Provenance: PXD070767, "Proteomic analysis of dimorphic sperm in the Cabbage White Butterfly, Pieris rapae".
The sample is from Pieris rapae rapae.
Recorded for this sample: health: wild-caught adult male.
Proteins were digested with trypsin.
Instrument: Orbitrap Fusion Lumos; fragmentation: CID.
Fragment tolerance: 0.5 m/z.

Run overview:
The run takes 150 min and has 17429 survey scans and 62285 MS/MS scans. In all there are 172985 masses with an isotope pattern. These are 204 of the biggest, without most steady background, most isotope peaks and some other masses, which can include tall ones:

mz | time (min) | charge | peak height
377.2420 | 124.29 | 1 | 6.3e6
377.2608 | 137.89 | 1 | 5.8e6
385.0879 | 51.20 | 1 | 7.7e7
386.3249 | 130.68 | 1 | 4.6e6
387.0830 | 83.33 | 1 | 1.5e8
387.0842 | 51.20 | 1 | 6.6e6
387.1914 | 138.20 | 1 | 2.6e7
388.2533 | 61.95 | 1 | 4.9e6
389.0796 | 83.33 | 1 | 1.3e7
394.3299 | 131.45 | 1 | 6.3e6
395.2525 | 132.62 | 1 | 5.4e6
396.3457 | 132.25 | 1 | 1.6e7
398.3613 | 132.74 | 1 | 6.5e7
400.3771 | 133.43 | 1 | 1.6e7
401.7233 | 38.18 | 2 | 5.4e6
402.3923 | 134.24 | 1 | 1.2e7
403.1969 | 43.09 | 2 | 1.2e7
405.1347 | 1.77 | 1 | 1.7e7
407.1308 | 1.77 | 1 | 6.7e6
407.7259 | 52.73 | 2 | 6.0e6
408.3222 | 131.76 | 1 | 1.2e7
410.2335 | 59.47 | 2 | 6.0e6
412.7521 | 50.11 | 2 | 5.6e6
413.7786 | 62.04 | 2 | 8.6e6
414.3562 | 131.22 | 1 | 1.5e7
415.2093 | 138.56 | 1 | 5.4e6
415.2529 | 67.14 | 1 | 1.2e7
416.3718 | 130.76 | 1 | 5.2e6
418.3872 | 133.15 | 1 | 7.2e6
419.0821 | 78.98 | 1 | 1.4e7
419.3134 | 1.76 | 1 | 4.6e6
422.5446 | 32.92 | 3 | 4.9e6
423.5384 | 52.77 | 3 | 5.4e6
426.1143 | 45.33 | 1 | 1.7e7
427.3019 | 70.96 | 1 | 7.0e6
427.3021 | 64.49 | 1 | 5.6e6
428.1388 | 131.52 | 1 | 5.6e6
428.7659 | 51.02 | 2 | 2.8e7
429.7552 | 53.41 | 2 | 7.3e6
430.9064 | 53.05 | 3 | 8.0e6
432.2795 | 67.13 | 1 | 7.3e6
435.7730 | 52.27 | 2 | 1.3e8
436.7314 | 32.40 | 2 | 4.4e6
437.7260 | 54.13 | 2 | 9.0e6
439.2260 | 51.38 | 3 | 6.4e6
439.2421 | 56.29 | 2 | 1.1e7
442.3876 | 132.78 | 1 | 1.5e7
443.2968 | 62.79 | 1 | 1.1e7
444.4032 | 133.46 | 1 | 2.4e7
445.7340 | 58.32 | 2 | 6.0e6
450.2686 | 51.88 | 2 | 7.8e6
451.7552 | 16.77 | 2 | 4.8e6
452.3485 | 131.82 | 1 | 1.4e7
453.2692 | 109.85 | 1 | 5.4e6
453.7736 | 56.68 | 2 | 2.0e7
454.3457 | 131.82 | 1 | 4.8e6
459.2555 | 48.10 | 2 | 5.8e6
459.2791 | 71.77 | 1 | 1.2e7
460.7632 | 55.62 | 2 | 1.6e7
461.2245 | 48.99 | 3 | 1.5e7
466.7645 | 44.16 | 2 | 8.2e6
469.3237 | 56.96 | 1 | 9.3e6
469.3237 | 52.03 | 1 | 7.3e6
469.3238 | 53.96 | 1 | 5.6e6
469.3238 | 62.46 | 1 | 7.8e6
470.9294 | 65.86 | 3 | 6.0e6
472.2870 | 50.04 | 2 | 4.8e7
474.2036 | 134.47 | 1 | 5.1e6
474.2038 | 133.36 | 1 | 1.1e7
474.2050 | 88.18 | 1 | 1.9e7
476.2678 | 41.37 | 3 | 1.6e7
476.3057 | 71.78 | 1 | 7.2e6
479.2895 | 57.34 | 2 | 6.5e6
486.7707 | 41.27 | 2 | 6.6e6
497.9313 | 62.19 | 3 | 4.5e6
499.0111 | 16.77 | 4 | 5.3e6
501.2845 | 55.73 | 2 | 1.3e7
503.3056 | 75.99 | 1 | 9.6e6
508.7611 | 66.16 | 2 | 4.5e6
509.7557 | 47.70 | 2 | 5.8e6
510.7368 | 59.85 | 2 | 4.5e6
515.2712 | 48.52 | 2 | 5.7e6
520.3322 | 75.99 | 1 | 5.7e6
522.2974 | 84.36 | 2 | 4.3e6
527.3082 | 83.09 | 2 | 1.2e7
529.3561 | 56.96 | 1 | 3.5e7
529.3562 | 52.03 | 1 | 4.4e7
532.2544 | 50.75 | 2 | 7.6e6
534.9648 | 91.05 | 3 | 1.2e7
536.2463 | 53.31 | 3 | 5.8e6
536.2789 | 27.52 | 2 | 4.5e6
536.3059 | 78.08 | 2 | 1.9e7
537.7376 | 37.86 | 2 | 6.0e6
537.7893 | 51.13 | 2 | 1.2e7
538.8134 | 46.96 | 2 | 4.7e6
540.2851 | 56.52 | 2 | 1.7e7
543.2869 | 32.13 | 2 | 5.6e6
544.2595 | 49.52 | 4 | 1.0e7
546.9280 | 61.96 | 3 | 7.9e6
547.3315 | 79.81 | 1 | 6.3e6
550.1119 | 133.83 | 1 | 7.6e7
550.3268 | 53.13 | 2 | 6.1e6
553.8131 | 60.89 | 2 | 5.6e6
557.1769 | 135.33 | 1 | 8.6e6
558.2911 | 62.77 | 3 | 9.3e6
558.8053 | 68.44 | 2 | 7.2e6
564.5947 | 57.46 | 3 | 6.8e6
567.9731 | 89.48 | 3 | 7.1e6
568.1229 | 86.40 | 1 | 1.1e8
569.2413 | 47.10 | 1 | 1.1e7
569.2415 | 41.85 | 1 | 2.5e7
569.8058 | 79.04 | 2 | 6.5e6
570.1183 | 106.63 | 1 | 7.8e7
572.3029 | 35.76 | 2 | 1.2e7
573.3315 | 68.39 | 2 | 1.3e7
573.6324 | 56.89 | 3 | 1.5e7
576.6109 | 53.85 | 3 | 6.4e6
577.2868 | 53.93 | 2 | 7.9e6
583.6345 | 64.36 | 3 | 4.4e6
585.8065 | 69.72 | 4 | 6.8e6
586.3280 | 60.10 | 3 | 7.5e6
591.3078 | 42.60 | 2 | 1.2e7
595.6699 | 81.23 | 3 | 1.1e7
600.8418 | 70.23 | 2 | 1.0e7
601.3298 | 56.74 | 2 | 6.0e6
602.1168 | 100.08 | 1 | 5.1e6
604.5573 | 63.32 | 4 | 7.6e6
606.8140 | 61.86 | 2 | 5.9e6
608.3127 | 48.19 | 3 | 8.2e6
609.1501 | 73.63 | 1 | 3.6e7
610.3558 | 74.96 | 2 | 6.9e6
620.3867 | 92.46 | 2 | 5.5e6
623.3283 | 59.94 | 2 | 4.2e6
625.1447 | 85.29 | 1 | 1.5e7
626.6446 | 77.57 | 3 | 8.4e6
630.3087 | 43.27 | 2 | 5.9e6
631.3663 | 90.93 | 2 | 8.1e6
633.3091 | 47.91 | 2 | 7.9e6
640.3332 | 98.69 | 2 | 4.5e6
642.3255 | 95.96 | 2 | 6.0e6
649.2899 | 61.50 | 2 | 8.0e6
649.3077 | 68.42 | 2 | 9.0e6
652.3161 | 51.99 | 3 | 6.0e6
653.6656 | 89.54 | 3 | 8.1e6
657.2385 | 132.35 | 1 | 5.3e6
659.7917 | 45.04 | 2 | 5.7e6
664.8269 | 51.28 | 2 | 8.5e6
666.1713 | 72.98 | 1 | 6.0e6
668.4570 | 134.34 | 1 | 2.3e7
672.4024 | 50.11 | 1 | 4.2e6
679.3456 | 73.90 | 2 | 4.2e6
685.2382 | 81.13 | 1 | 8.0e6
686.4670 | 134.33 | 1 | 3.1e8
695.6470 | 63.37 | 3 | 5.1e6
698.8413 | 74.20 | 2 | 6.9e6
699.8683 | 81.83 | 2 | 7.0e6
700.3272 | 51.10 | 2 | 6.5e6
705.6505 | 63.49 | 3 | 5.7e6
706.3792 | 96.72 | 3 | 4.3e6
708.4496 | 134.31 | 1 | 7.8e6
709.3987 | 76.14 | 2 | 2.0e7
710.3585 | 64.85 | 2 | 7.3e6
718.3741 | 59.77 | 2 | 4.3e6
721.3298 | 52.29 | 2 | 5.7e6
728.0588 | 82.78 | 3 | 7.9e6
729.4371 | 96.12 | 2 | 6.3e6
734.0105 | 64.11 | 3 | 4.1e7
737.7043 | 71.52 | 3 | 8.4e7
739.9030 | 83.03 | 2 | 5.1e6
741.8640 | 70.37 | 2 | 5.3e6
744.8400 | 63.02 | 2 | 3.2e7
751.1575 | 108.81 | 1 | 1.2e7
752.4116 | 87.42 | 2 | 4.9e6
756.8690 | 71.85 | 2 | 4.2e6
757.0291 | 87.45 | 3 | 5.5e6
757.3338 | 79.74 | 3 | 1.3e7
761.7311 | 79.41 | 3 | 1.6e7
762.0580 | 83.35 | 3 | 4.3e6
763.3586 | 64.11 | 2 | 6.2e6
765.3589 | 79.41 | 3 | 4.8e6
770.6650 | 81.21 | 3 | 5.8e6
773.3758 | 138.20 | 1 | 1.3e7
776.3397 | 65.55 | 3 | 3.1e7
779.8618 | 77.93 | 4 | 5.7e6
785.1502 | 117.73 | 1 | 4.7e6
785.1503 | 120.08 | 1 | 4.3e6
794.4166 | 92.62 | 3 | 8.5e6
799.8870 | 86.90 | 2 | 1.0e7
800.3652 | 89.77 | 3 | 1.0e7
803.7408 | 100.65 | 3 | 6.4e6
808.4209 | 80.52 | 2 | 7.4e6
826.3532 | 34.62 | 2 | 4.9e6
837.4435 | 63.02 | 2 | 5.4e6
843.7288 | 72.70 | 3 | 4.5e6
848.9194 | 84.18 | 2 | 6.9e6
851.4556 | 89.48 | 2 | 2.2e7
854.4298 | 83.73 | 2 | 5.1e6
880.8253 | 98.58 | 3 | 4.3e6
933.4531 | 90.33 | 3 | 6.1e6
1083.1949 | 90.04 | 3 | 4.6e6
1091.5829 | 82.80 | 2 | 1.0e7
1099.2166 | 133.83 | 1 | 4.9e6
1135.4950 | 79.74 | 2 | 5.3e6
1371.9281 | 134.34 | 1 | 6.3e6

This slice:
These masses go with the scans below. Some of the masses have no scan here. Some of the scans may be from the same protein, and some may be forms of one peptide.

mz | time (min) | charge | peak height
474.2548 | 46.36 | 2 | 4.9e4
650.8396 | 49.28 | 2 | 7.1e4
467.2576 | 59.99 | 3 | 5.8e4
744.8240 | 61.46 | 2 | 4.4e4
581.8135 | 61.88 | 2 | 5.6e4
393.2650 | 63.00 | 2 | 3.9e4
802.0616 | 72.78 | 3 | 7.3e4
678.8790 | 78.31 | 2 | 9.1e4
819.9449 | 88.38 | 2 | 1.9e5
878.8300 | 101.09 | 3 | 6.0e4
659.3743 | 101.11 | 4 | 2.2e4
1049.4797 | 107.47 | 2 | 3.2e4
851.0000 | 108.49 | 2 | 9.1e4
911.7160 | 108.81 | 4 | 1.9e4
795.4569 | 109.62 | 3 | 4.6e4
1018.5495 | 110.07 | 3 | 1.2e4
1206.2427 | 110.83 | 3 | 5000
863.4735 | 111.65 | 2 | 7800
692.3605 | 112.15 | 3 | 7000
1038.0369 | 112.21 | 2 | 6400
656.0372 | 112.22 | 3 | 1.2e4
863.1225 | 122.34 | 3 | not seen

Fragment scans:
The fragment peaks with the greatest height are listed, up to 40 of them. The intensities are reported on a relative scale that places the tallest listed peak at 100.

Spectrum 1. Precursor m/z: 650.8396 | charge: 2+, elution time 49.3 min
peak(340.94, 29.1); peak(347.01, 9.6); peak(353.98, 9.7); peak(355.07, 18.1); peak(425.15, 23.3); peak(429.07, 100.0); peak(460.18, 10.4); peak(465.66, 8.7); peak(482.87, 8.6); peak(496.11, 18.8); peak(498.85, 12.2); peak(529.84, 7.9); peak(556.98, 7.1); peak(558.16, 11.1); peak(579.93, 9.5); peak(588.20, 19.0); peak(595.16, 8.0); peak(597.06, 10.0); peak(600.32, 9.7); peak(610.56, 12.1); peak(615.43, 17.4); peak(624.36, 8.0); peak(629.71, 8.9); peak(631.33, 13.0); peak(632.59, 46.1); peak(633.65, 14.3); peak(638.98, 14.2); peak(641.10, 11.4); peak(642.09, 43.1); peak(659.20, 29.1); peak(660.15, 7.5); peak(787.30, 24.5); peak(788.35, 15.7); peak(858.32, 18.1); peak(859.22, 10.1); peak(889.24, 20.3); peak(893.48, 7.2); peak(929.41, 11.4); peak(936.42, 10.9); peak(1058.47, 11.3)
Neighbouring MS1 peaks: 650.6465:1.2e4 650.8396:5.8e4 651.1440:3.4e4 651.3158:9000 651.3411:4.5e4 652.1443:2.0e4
Explained peaks: {"y3": 347.01, "y4": 460.18, "y5": 588.20, "y6": 659.20, "y7": 787.30, "y8": 858.32, "y9": 929.41, "y10": 1058.47, "y10++": 529.84, "b3-H2O": 353.98, "b4-H2O": 425.15, "b5-H2O": 496.11, "b9-H2O": 936.42, "y6 isotope": 660.15, "y7 isotope": 788.35, "y8 isotope": 859.22}
Likeliest peptide: ELEAAQAQLEAK - 0.99

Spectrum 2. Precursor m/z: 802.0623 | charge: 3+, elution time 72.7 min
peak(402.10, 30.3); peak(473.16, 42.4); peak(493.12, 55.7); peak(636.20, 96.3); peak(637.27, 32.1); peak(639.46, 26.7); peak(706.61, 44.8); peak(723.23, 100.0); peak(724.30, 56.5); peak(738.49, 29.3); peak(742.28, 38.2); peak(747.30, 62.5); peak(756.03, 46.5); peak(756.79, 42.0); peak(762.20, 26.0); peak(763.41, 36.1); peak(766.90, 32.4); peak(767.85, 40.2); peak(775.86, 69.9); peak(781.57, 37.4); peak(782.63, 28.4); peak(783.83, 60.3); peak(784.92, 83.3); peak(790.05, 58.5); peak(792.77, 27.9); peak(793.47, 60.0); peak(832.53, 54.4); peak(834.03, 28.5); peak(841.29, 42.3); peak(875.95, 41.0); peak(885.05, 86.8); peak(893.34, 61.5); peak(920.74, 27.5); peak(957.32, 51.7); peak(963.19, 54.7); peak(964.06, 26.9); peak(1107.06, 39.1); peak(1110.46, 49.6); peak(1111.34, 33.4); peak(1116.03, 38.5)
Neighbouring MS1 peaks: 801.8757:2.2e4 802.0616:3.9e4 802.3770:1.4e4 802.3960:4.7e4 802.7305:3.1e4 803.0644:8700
Explained peaks: {"y3": 402.10, "y4": 473.16, "y5": 636.20, "y6": 723.23, "y8": 893.34, "y13++": 639.46, "b15++": 706.61, "b17++": 784.92, "b18++": 841.29, "b19++": 885.05, "y16++ or b17-H2O++": 775.86, "y5 isotope": 637.27, "y6 isotope": 724.30}
Likeliest peptide: DLDHTDASATVTAGGVGLSYANIR - 0.99

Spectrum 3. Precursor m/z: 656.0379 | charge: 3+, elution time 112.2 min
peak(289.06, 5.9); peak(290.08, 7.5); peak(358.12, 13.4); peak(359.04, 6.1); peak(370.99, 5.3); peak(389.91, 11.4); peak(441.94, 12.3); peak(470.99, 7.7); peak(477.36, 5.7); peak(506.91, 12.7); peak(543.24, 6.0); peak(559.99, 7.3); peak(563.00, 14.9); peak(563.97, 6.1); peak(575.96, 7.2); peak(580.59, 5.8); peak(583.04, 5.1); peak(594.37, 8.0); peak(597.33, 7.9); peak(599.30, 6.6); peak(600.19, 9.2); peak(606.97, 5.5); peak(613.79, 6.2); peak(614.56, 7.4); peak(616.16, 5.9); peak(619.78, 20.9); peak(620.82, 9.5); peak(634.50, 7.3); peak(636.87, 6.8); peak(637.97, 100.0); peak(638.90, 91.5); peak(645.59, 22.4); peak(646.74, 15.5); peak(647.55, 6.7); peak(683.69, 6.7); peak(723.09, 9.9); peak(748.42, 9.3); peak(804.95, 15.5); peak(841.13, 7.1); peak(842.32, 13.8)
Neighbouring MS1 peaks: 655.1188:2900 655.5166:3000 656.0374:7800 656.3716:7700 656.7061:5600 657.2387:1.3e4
Explained peaks: {"y4": 358.12, "y6": 600.19, "y12++": 619.78, "b2": 289.06, "b5": 616.16, "b7": 842.32, "b9++": 506.91, "b13++": 748.42, "b14++": 804.95, "y11++ or b10++": 563.00}
Likeliest peptide: QC[+57.0215]IDVLIGLLQIEIPGGK - 0.99

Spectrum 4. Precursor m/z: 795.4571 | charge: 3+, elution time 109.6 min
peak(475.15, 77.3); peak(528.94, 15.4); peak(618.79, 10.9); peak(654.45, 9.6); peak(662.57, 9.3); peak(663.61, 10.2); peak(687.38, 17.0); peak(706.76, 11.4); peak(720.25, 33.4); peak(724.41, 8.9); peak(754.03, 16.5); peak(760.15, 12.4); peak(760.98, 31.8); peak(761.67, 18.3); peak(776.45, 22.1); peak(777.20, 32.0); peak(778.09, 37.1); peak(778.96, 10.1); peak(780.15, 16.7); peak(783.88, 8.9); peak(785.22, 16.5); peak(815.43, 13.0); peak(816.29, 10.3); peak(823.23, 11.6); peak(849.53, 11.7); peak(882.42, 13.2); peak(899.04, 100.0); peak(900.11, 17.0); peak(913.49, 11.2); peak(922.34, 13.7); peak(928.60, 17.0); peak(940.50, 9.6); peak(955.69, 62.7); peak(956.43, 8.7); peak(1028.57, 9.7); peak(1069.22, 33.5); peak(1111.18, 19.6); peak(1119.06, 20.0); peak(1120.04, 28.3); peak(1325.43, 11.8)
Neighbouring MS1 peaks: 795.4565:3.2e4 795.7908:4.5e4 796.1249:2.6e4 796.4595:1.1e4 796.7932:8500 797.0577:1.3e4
Explained peaks: {"y4": 475.15, "y6": 687.38, "y7": 815.43, "y8": 928.60, "b9": 913.49, "b16++": 849.53, "b17++": 899.04, "b18++": 955.69, "b20++": 1069.22, "b21++": 1120.04, "b15-H2O++": 776.45}
Likeliest peptide: LTTIQGSLVEDVSLIQVLNITK - 0.60 / something else - 0.40

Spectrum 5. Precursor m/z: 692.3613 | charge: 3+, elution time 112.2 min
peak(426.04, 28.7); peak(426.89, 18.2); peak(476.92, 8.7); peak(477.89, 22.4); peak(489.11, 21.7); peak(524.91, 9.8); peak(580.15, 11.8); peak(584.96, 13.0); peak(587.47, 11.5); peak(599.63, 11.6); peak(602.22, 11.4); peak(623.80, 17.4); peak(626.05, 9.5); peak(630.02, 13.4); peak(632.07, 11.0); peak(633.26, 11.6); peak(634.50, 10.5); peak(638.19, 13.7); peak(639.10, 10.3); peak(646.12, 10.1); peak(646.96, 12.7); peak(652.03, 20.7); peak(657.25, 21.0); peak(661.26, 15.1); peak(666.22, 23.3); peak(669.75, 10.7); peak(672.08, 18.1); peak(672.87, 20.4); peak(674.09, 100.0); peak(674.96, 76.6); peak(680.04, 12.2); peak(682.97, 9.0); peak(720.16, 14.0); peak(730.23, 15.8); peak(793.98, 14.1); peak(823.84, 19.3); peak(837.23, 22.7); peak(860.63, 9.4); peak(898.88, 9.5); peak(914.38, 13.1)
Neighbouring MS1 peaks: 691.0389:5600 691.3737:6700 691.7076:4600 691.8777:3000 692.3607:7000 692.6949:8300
Explained peaks: {"y4": 489.11, "y5": 602.22, "y6": 730.23, "b5": 633.26, "b6": 720.16, "b10++": 623.80, "b13++": 793.98, "b14++": 837.23}
Likeliest peptide: WVTDMSWLNLVQLSNLR - 0.90

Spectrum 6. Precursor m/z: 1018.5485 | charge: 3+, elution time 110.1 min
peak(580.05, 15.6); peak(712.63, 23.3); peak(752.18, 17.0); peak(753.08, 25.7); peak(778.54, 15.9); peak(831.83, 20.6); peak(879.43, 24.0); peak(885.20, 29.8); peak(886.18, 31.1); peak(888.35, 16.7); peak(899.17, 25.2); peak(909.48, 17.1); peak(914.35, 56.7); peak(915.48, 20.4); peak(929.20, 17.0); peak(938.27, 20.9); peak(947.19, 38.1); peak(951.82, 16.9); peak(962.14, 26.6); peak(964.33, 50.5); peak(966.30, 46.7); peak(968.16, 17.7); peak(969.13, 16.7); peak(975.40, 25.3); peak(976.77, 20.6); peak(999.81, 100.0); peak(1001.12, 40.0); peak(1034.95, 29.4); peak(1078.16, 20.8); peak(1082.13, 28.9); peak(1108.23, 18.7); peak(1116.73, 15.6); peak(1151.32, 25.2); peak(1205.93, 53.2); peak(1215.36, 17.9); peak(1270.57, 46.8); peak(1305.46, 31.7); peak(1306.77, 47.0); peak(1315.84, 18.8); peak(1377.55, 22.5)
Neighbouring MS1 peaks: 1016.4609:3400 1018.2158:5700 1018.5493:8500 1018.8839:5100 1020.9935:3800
Explained peaks: {"y17++": 879.43, "y18++": 914.35, "y19++": 964.33, "y20++": 999.81, "y21++": 1034.95, "y24++": 1205.93, "y25++": 1270.57, "y26++": 1305.46, "b19++": 886.18}
Likeliest peptide: EATAAAEEVLAAVADSQ[+0.9840]AAAEVVKAEVLVVK - 0.65 / something else - 0.35

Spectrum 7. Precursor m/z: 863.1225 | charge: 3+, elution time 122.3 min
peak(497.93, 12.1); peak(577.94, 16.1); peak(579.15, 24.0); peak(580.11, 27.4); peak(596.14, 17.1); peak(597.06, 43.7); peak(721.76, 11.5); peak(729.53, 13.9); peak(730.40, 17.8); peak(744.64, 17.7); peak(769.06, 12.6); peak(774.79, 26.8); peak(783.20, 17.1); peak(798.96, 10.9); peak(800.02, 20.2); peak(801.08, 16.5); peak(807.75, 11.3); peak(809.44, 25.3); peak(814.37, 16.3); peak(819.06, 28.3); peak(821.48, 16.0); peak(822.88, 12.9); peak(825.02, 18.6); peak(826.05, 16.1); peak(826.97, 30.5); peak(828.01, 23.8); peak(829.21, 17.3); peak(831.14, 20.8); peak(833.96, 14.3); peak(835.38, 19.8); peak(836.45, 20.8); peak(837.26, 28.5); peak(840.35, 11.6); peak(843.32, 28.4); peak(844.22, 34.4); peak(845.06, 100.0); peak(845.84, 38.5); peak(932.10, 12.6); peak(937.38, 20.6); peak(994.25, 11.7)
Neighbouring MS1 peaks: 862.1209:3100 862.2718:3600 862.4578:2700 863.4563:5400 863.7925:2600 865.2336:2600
Explained peaks: {"y4": 579.15, "y6": 840.35, "y7": 937.38, "y8": 994.25, "y14++": 825.02, "y16++": 932.10}
Likeliest peptide: LVGDILLLTGFLSYSGPFNQEFR as its M+1 isotope - 0.65 / something else - 0.35

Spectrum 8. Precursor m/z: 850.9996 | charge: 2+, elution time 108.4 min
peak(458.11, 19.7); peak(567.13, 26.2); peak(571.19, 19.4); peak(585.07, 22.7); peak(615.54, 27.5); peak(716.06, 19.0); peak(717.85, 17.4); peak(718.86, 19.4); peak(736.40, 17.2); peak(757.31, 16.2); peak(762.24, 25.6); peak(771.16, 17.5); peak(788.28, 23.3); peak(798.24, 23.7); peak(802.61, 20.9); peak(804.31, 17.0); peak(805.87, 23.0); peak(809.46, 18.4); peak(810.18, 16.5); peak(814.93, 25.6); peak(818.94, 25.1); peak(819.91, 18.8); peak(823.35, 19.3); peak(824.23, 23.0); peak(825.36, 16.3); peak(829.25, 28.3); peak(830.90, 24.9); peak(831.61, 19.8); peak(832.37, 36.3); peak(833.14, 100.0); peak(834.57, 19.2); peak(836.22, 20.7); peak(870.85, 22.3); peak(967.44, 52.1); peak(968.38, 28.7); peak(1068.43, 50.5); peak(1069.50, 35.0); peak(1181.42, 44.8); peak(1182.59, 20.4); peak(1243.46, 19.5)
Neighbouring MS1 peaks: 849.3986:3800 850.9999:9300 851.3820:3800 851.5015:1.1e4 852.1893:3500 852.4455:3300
Explained peaks: {"y4": 458.11, "y5": 571.19, "y6": 757.31, "y8": 967.44, "y9": 1068.43, "y10": 1181.42, "b11": 1243.46, "y8 isotope": 968.38, "y9 isotope": 1069.50, "y10 isotope": 1182.59}
Likeliest peptide: TGLTFITPLWLPTIK - 0.99

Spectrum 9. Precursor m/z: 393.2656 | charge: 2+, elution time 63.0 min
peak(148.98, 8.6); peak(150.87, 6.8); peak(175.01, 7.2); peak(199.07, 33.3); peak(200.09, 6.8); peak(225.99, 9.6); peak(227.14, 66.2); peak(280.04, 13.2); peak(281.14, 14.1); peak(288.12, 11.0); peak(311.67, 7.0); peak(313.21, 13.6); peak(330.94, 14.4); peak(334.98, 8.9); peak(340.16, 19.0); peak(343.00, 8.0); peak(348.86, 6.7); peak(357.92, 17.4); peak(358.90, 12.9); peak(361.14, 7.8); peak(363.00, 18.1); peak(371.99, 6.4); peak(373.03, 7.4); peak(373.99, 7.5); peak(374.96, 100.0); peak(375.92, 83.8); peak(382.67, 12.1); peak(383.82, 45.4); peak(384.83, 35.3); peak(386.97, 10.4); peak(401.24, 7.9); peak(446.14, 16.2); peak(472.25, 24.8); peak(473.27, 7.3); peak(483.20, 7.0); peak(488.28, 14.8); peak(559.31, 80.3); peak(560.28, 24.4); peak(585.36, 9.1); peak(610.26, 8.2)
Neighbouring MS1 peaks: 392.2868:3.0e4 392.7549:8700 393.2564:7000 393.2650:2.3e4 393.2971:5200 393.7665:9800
Explained peaks: {"y1": 175.01, "y2": 288.12, "y4": 446.14, "y5": 559.31, "b2": 227.14, "b3": 340.16, "a2": 199.07, "precursor-H2O++": 383.82, "y5 isotope": 560.28}
Likeliest peptide: LLISAIR - 0.80 / something else - 0.20

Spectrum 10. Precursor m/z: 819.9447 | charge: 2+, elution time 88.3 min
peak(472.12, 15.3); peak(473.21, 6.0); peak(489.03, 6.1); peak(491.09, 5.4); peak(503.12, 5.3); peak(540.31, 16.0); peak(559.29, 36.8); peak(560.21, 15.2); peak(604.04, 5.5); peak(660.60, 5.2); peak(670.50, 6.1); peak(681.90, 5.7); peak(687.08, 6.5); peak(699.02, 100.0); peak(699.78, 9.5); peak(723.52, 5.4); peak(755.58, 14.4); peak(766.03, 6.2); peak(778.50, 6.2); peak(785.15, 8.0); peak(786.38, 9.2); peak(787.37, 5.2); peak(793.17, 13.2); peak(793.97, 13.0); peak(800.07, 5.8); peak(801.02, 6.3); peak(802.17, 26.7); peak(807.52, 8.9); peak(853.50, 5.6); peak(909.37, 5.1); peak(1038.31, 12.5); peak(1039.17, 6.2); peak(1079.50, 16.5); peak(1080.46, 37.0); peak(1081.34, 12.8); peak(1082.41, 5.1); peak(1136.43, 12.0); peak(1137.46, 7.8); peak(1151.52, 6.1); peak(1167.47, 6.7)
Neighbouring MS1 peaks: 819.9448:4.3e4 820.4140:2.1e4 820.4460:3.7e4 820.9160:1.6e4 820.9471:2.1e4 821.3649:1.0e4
Explained peaks: {"y4": 472.12, "y5": 559.29, "y7": 786.38, "y10": 1079.50, "y10++": 540.31, "y11": 1136.43, "y13++": 699.02, "y14++": 755.58, "b4": 503.12, "b5": 560.21, "b10": 1080.46, "b11": 1167.47, "y4 isotope": 473.21, "y7 isotope": 787.37, "b10 isotope": 1081.34, "y11 isotope": 1137.46}
Likeliest peptide: [+42.0106]-SLPYGPPVQVSPSIR - 0.99

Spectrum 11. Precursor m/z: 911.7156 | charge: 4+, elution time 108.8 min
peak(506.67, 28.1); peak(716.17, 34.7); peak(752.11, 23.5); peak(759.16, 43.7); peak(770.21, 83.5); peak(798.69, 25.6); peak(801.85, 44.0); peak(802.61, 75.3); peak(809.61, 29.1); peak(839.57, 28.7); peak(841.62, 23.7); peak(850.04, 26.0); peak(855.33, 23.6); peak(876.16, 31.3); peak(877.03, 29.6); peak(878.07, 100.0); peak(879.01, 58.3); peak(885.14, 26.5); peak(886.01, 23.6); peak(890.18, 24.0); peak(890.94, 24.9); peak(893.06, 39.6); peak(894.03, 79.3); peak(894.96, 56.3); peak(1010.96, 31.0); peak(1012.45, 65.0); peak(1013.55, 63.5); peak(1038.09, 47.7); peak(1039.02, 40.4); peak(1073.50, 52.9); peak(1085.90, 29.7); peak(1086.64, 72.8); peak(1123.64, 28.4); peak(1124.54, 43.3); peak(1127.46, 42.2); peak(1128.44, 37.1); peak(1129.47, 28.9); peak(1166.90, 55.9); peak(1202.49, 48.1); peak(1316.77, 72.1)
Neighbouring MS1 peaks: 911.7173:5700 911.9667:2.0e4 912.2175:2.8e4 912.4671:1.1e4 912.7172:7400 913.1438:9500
Explained peaks: {"y9": 1012.45, "y9++": 506.67, "y10": 1127.46, "b18++": 1038.09, "b19++": 1073.50, "b19+++": 716.17, "b20+++": 759.16, "b21++": 1202.49, "b23++": 1316.77, "b29+++": 1085.90, "b30+++": 1123.64, "y10 isotope": 1128.44}
Likeliest peptide: NHIEDC[+57.0215]VSLARPLLIEDVAEELDPALDNILEK - 0.90

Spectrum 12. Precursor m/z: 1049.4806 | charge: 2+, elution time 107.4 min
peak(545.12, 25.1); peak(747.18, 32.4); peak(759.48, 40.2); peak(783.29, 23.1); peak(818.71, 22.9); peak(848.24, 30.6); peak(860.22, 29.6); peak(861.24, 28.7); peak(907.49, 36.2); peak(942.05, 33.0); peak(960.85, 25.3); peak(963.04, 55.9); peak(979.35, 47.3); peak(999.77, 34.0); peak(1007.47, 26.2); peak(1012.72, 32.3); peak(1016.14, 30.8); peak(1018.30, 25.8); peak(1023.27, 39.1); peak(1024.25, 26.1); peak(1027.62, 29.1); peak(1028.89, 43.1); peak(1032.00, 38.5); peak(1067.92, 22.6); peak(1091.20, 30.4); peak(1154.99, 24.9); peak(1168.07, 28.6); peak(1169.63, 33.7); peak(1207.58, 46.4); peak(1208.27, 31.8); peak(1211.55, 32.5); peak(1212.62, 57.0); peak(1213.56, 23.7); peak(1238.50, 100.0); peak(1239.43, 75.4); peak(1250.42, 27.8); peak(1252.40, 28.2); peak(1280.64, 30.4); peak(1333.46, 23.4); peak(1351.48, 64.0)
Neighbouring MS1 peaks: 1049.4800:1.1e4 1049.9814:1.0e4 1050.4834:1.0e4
Explained peaks: {"y8": 1091.20, "y9": 1238.50, "y10": 1351.48, "y15++": 999.77, "b6": 747.18, "b7": 860.22, "b8": 1007.47, "y10-H2O": 1333.46, "y9 isotope": 1239.43}
Likeliest peptide: VWFADQLFDEDFQFYK - 0.90

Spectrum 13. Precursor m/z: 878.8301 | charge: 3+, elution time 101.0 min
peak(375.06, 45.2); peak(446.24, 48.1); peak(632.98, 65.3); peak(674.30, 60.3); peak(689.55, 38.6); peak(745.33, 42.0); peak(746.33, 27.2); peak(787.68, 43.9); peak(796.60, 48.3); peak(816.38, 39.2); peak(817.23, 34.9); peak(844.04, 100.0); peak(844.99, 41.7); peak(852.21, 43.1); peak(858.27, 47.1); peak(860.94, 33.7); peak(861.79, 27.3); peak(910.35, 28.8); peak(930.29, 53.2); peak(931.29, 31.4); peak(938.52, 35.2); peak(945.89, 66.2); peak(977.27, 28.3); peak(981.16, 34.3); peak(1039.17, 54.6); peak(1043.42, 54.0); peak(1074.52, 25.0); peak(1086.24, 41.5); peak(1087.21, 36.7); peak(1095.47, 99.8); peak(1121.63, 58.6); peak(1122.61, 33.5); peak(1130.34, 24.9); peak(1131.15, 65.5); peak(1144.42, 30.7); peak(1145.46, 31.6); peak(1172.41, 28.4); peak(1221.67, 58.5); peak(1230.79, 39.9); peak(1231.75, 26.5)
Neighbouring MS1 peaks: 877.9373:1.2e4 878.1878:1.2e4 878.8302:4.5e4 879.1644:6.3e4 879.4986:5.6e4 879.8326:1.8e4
Explained peaks: {"y3": 375.06, "y4": 446.24, "y6": 674.30, "y7": 745.33, "y8": 816.38, "y9": 930.29, "y10": 1043.42, "y11": 1144.42, "b14++": 632.98, "b15++": 689.55, "b17++": 796.60, "b19++": 910.35, "b20++": 945.89, "b21++": 981.16, "b23++": 1095.47, "b24++": 1130.34, "b26++": 1230.79, "b25-H2O++": 1172.41, "y9 isotope": 931.29}
Likeliest peptide: LAAAKPALDAAEAALLTINAADIATVR - 0.90

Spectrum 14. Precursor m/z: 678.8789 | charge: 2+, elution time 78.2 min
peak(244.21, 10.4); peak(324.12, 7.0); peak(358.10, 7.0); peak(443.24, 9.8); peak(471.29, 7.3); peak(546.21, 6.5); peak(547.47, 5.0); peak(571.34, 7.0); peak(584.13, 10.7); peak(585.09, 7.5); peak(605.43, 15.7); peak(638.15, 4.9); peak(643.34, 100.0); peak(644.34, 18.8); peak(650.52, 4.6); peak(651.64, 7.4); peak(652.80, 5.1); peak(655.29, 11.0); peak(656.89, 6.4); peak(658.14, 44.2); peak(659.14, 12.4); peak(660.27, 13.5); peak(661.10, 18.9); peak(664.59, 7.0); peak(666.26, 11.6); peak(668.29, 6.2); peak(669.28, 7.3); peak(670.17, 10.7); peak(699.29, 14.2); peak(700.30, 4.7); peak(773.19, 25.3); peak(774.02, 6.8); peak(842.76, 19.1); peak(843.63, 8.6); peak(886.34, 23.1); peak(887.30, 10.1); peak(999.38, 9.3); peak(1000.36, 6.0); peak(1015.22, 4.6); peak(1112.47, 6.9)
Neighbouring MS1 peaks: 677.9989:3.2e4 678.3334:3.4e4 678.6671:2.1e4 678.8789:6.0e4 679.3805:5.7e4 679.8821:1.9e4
Explained peaks: {"y6": 658.14, "y7": 773.19, "y8": 886.34, "y9": 999.38, "y10": 1112.47, "y11++": 605.43, "b3": 358.10, "b4": 471.29, "b5": 584.13, "b6": 699.29, "a4": 443.24, "y6 isotope": 659.14, "b6 isotope": 700.30, "y7 isotope": 774.02, "y8 isotope": 887.30, "y9 isotope": 1000.36}
Likeliest peptide: FPLLIDPQTQGK - 0.99

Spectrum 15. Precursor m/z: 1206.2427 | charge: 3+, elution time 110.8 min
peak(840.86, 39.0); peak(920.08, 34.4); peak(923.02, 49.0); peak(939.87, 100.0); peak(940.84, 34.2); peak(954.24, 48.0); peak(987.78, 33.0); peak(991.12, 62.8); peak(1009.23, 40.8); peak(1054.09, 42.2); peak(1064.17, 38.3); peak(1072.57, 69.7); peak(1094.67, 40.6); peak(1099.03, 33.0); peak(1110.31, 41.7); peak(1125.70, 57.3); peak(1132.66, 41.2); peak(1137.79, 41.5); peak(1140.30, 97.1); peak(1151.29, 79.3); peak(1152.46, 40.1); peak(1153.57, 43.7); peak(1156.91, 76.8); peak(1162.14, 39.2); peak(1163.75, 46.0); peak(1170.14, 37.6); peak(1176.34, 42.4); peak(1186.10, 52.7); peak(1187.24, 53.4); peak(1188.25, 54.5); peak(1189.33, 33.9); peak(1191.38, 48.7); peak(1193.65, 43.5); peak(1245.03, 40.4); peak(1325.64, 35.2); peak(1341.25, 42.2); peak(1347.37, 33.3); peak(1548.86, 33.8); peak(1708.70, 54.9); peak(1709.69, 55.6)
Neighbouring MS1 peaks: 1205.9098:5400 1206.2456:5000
Explained peaks: {"y14": 1708.70, "b16++": 954.24, "y14 isotope": 1709.69}
Likeliest peptide: FYPKDEINAEMVDLLQPYFNFPQYTFDAAK as its M+2 isotope - 0.30 / something else - 0.70

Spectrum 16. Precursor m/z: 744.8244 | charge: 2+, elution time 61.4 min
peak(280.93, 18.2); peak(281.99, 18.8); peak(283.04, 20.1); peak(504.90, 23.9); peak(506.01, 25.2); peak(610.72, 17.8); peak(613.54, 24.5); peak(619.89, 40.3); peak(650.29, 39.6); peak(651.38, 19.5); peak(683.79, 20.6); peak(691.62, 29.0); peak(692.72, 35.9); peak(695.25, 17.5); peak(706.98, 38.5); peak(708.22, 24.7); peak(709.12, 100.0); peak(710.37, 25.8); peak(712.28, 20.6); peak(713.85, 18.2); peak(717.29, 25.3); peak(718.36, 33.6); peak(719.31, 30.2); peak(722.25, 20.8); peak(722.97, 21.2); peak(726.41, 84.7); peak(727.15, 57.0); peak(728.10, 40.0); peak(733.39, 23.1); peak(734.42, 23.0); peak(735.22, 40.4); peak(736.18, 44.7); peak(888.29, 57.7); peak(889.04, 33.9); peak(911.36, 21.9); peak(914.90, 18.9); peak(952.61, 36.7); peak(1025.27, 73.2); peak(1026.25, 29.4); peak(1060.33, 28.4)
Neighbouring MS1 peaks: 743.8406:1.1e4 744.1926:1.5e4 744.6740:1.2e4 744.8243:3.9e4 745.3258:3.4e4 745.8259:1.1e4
Explained peaks: {"y5": 650.29, "y7": 911.36, "y8": 1025.27, "y10++": 619.89, "precursor-H2O++": 736.18, "y5 isotope": 651.38, "y8 isotope": 1026.25}
Likeliest peptide: SYNVNNFC[+57.0215]DDIK - 0.90

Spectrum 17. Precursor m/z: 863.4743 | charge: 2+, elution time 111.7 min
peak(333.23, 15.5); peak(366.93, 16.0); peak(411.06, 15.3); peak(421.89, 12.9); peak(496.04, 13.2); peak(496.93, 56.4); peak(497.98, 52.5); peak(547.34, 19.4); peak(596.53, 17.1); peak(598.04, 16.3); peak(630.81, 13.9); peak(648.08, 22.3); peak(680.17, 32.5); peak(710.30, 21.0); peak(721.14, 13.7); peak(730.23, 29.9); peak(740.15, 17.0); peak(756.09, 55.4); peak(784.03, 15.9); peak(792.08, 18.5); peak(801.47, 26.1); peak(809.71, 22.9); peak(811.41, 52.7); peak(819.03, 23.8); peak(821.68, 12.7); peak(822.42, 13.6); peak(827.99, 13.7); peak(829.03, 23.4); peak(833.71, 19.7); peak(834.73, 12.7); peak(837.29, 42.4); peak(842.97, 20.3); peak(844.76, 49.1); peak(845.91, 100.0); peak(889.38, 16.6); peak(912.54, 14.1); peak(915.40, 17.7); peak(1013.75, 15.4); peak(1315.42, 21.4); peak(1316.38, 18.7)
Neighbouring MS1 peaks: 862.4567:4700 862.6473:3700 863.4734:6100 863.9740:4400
Explained peaks: {"y2": 333.23, "y4": 547.34, "y5": 710.30, "y6": 811.41, "y10": 1315.42, "b4": 411.06, "b8": 915.40, "y10 isotope": 1316.38}
Likeliest peptide: IALIIDYLTYDVWK - 0.90

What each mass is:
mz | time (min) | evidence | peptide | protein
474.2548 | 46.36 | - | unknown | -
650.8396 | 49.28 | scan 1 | ELEAAQAQLEAK | AAA+ ATPase domain-containing protein (A0A821NVF4)
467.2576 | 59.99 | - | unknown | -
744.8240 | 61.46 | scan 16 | SYNVNNFC[+57.0215]DDIK | AAA+ ATPase domain-containing protein (A0A821NVF4)
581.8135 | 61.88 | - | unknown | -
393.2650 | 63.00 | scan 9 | LLISAIR (uncertain) | pyruvate carboxylase (A0A9P0XEF4), if the peptide is right
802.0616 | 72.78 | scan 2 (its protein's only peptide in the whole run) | DLDHTDASATVTAGGVGLSYANIR | REPAT31 protein (A0A821RXM8) (rests on one peptide)
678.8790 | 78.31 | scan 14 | FPLLIDPQTQGK | AAA+ ATPase domain-containing protein (A0A821NVF4)
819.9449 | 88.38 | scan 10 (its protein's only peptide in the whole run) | [+42.0106]-SLPYGPPVQVSPSIR | ATP synthase F(0) complex subunit e, mitochondrial (A0A9P0TUT7) (rests on one peptide)
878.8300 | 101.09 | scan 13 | LAAAKPALDAAEAALLTINAADIATVR | AAA+ ATPase domain-containing protein (A0A821NVF4)
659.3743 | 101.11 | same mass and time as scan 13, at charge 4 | LAAAKPALDAAEAALLTINAADIATVR | AAA+ ATPase domain-containing protein (A0A821NVF4)
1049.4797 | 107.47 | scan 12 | VWFADQLFDEDFQFYK | AAA+ ATPase domain-containing protein (A0A821NVF4)
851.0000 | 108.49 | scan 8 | TGLTFITPLWLPTIK | AAA+ ATPase domain-containing protein (A0A821NVF4)
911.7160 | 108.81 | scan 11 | NHIEDC[+57.0215]VSLARPLLIEDVAEELDPALDNILEK | AAA+ ATPase domain-containing protein (A0A821NVF4)
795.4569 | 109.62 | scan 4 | LTTIQGSLVEDVSLIQVLNITK (uncertain) | AAA+ ATPase domain-containing protein (A0A821NVF4), if the peptide is right
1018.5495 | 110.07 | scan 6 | EATAAAEEVLAAVADSQ[+0.9840]AAAEVVKAEVLVVK (uncertain) | AAA+ ATPase domain-containing protein (A0A821NVF4), if the peptide is right
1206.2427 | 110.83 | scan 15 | FYPKDEINAEMVDLLQPYFNFPQYTFDAAK as its M+2 isotope (only a guess) | AAA+ ATPase domain-containing protein (A0A821NVF4), if the peptide is right
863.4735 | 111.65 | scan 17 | IALIIDYLTYDVWK | AAA+ ATPase domain-containing protein (A0A821NVF4)
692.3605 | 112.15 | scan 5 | WVTDMSWLNLVQLSNLR | AAA+ ATPase domain-containing protein (A0A821NVF4)
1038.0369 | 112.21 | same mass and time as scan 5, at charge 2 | WVTDMSWLNLVQLSNLR | AAA+ ATPase domain-containing protein (A0A821NVF4)
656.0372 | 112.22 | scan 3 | QC[+57.0215]IDVLIGLLQIEIPGGK | AAA+ ATPase domain-containing protein (A0A821NVF4)
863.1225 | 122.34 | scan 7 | LVGDILLLTGFLSYSGPFNQEFR as its M+1 isotope (uncertain) | AAA+ ATPase domain-containing protein (A0A821NVF4), if the peptide is right

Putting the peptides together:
- Scans 1, 3, 5, 8, 11, 12, 13, 14, 16 and 17: 10 peptides of AAA+ ATPase domain-containing protein (PMACD_LOCUS3032, A0A821NVF4, Pieris macdunnoughi). These scans cover residues 2511-2528, 3037-3048, 3336-3362, 3495-3506, 3652-3663, 3687-3718, 3920-3933, 3989-4005, 4325-4340 and 4649-4663 of its 4680 residues. Scans 4, 6, 7 and 15 may belong here too.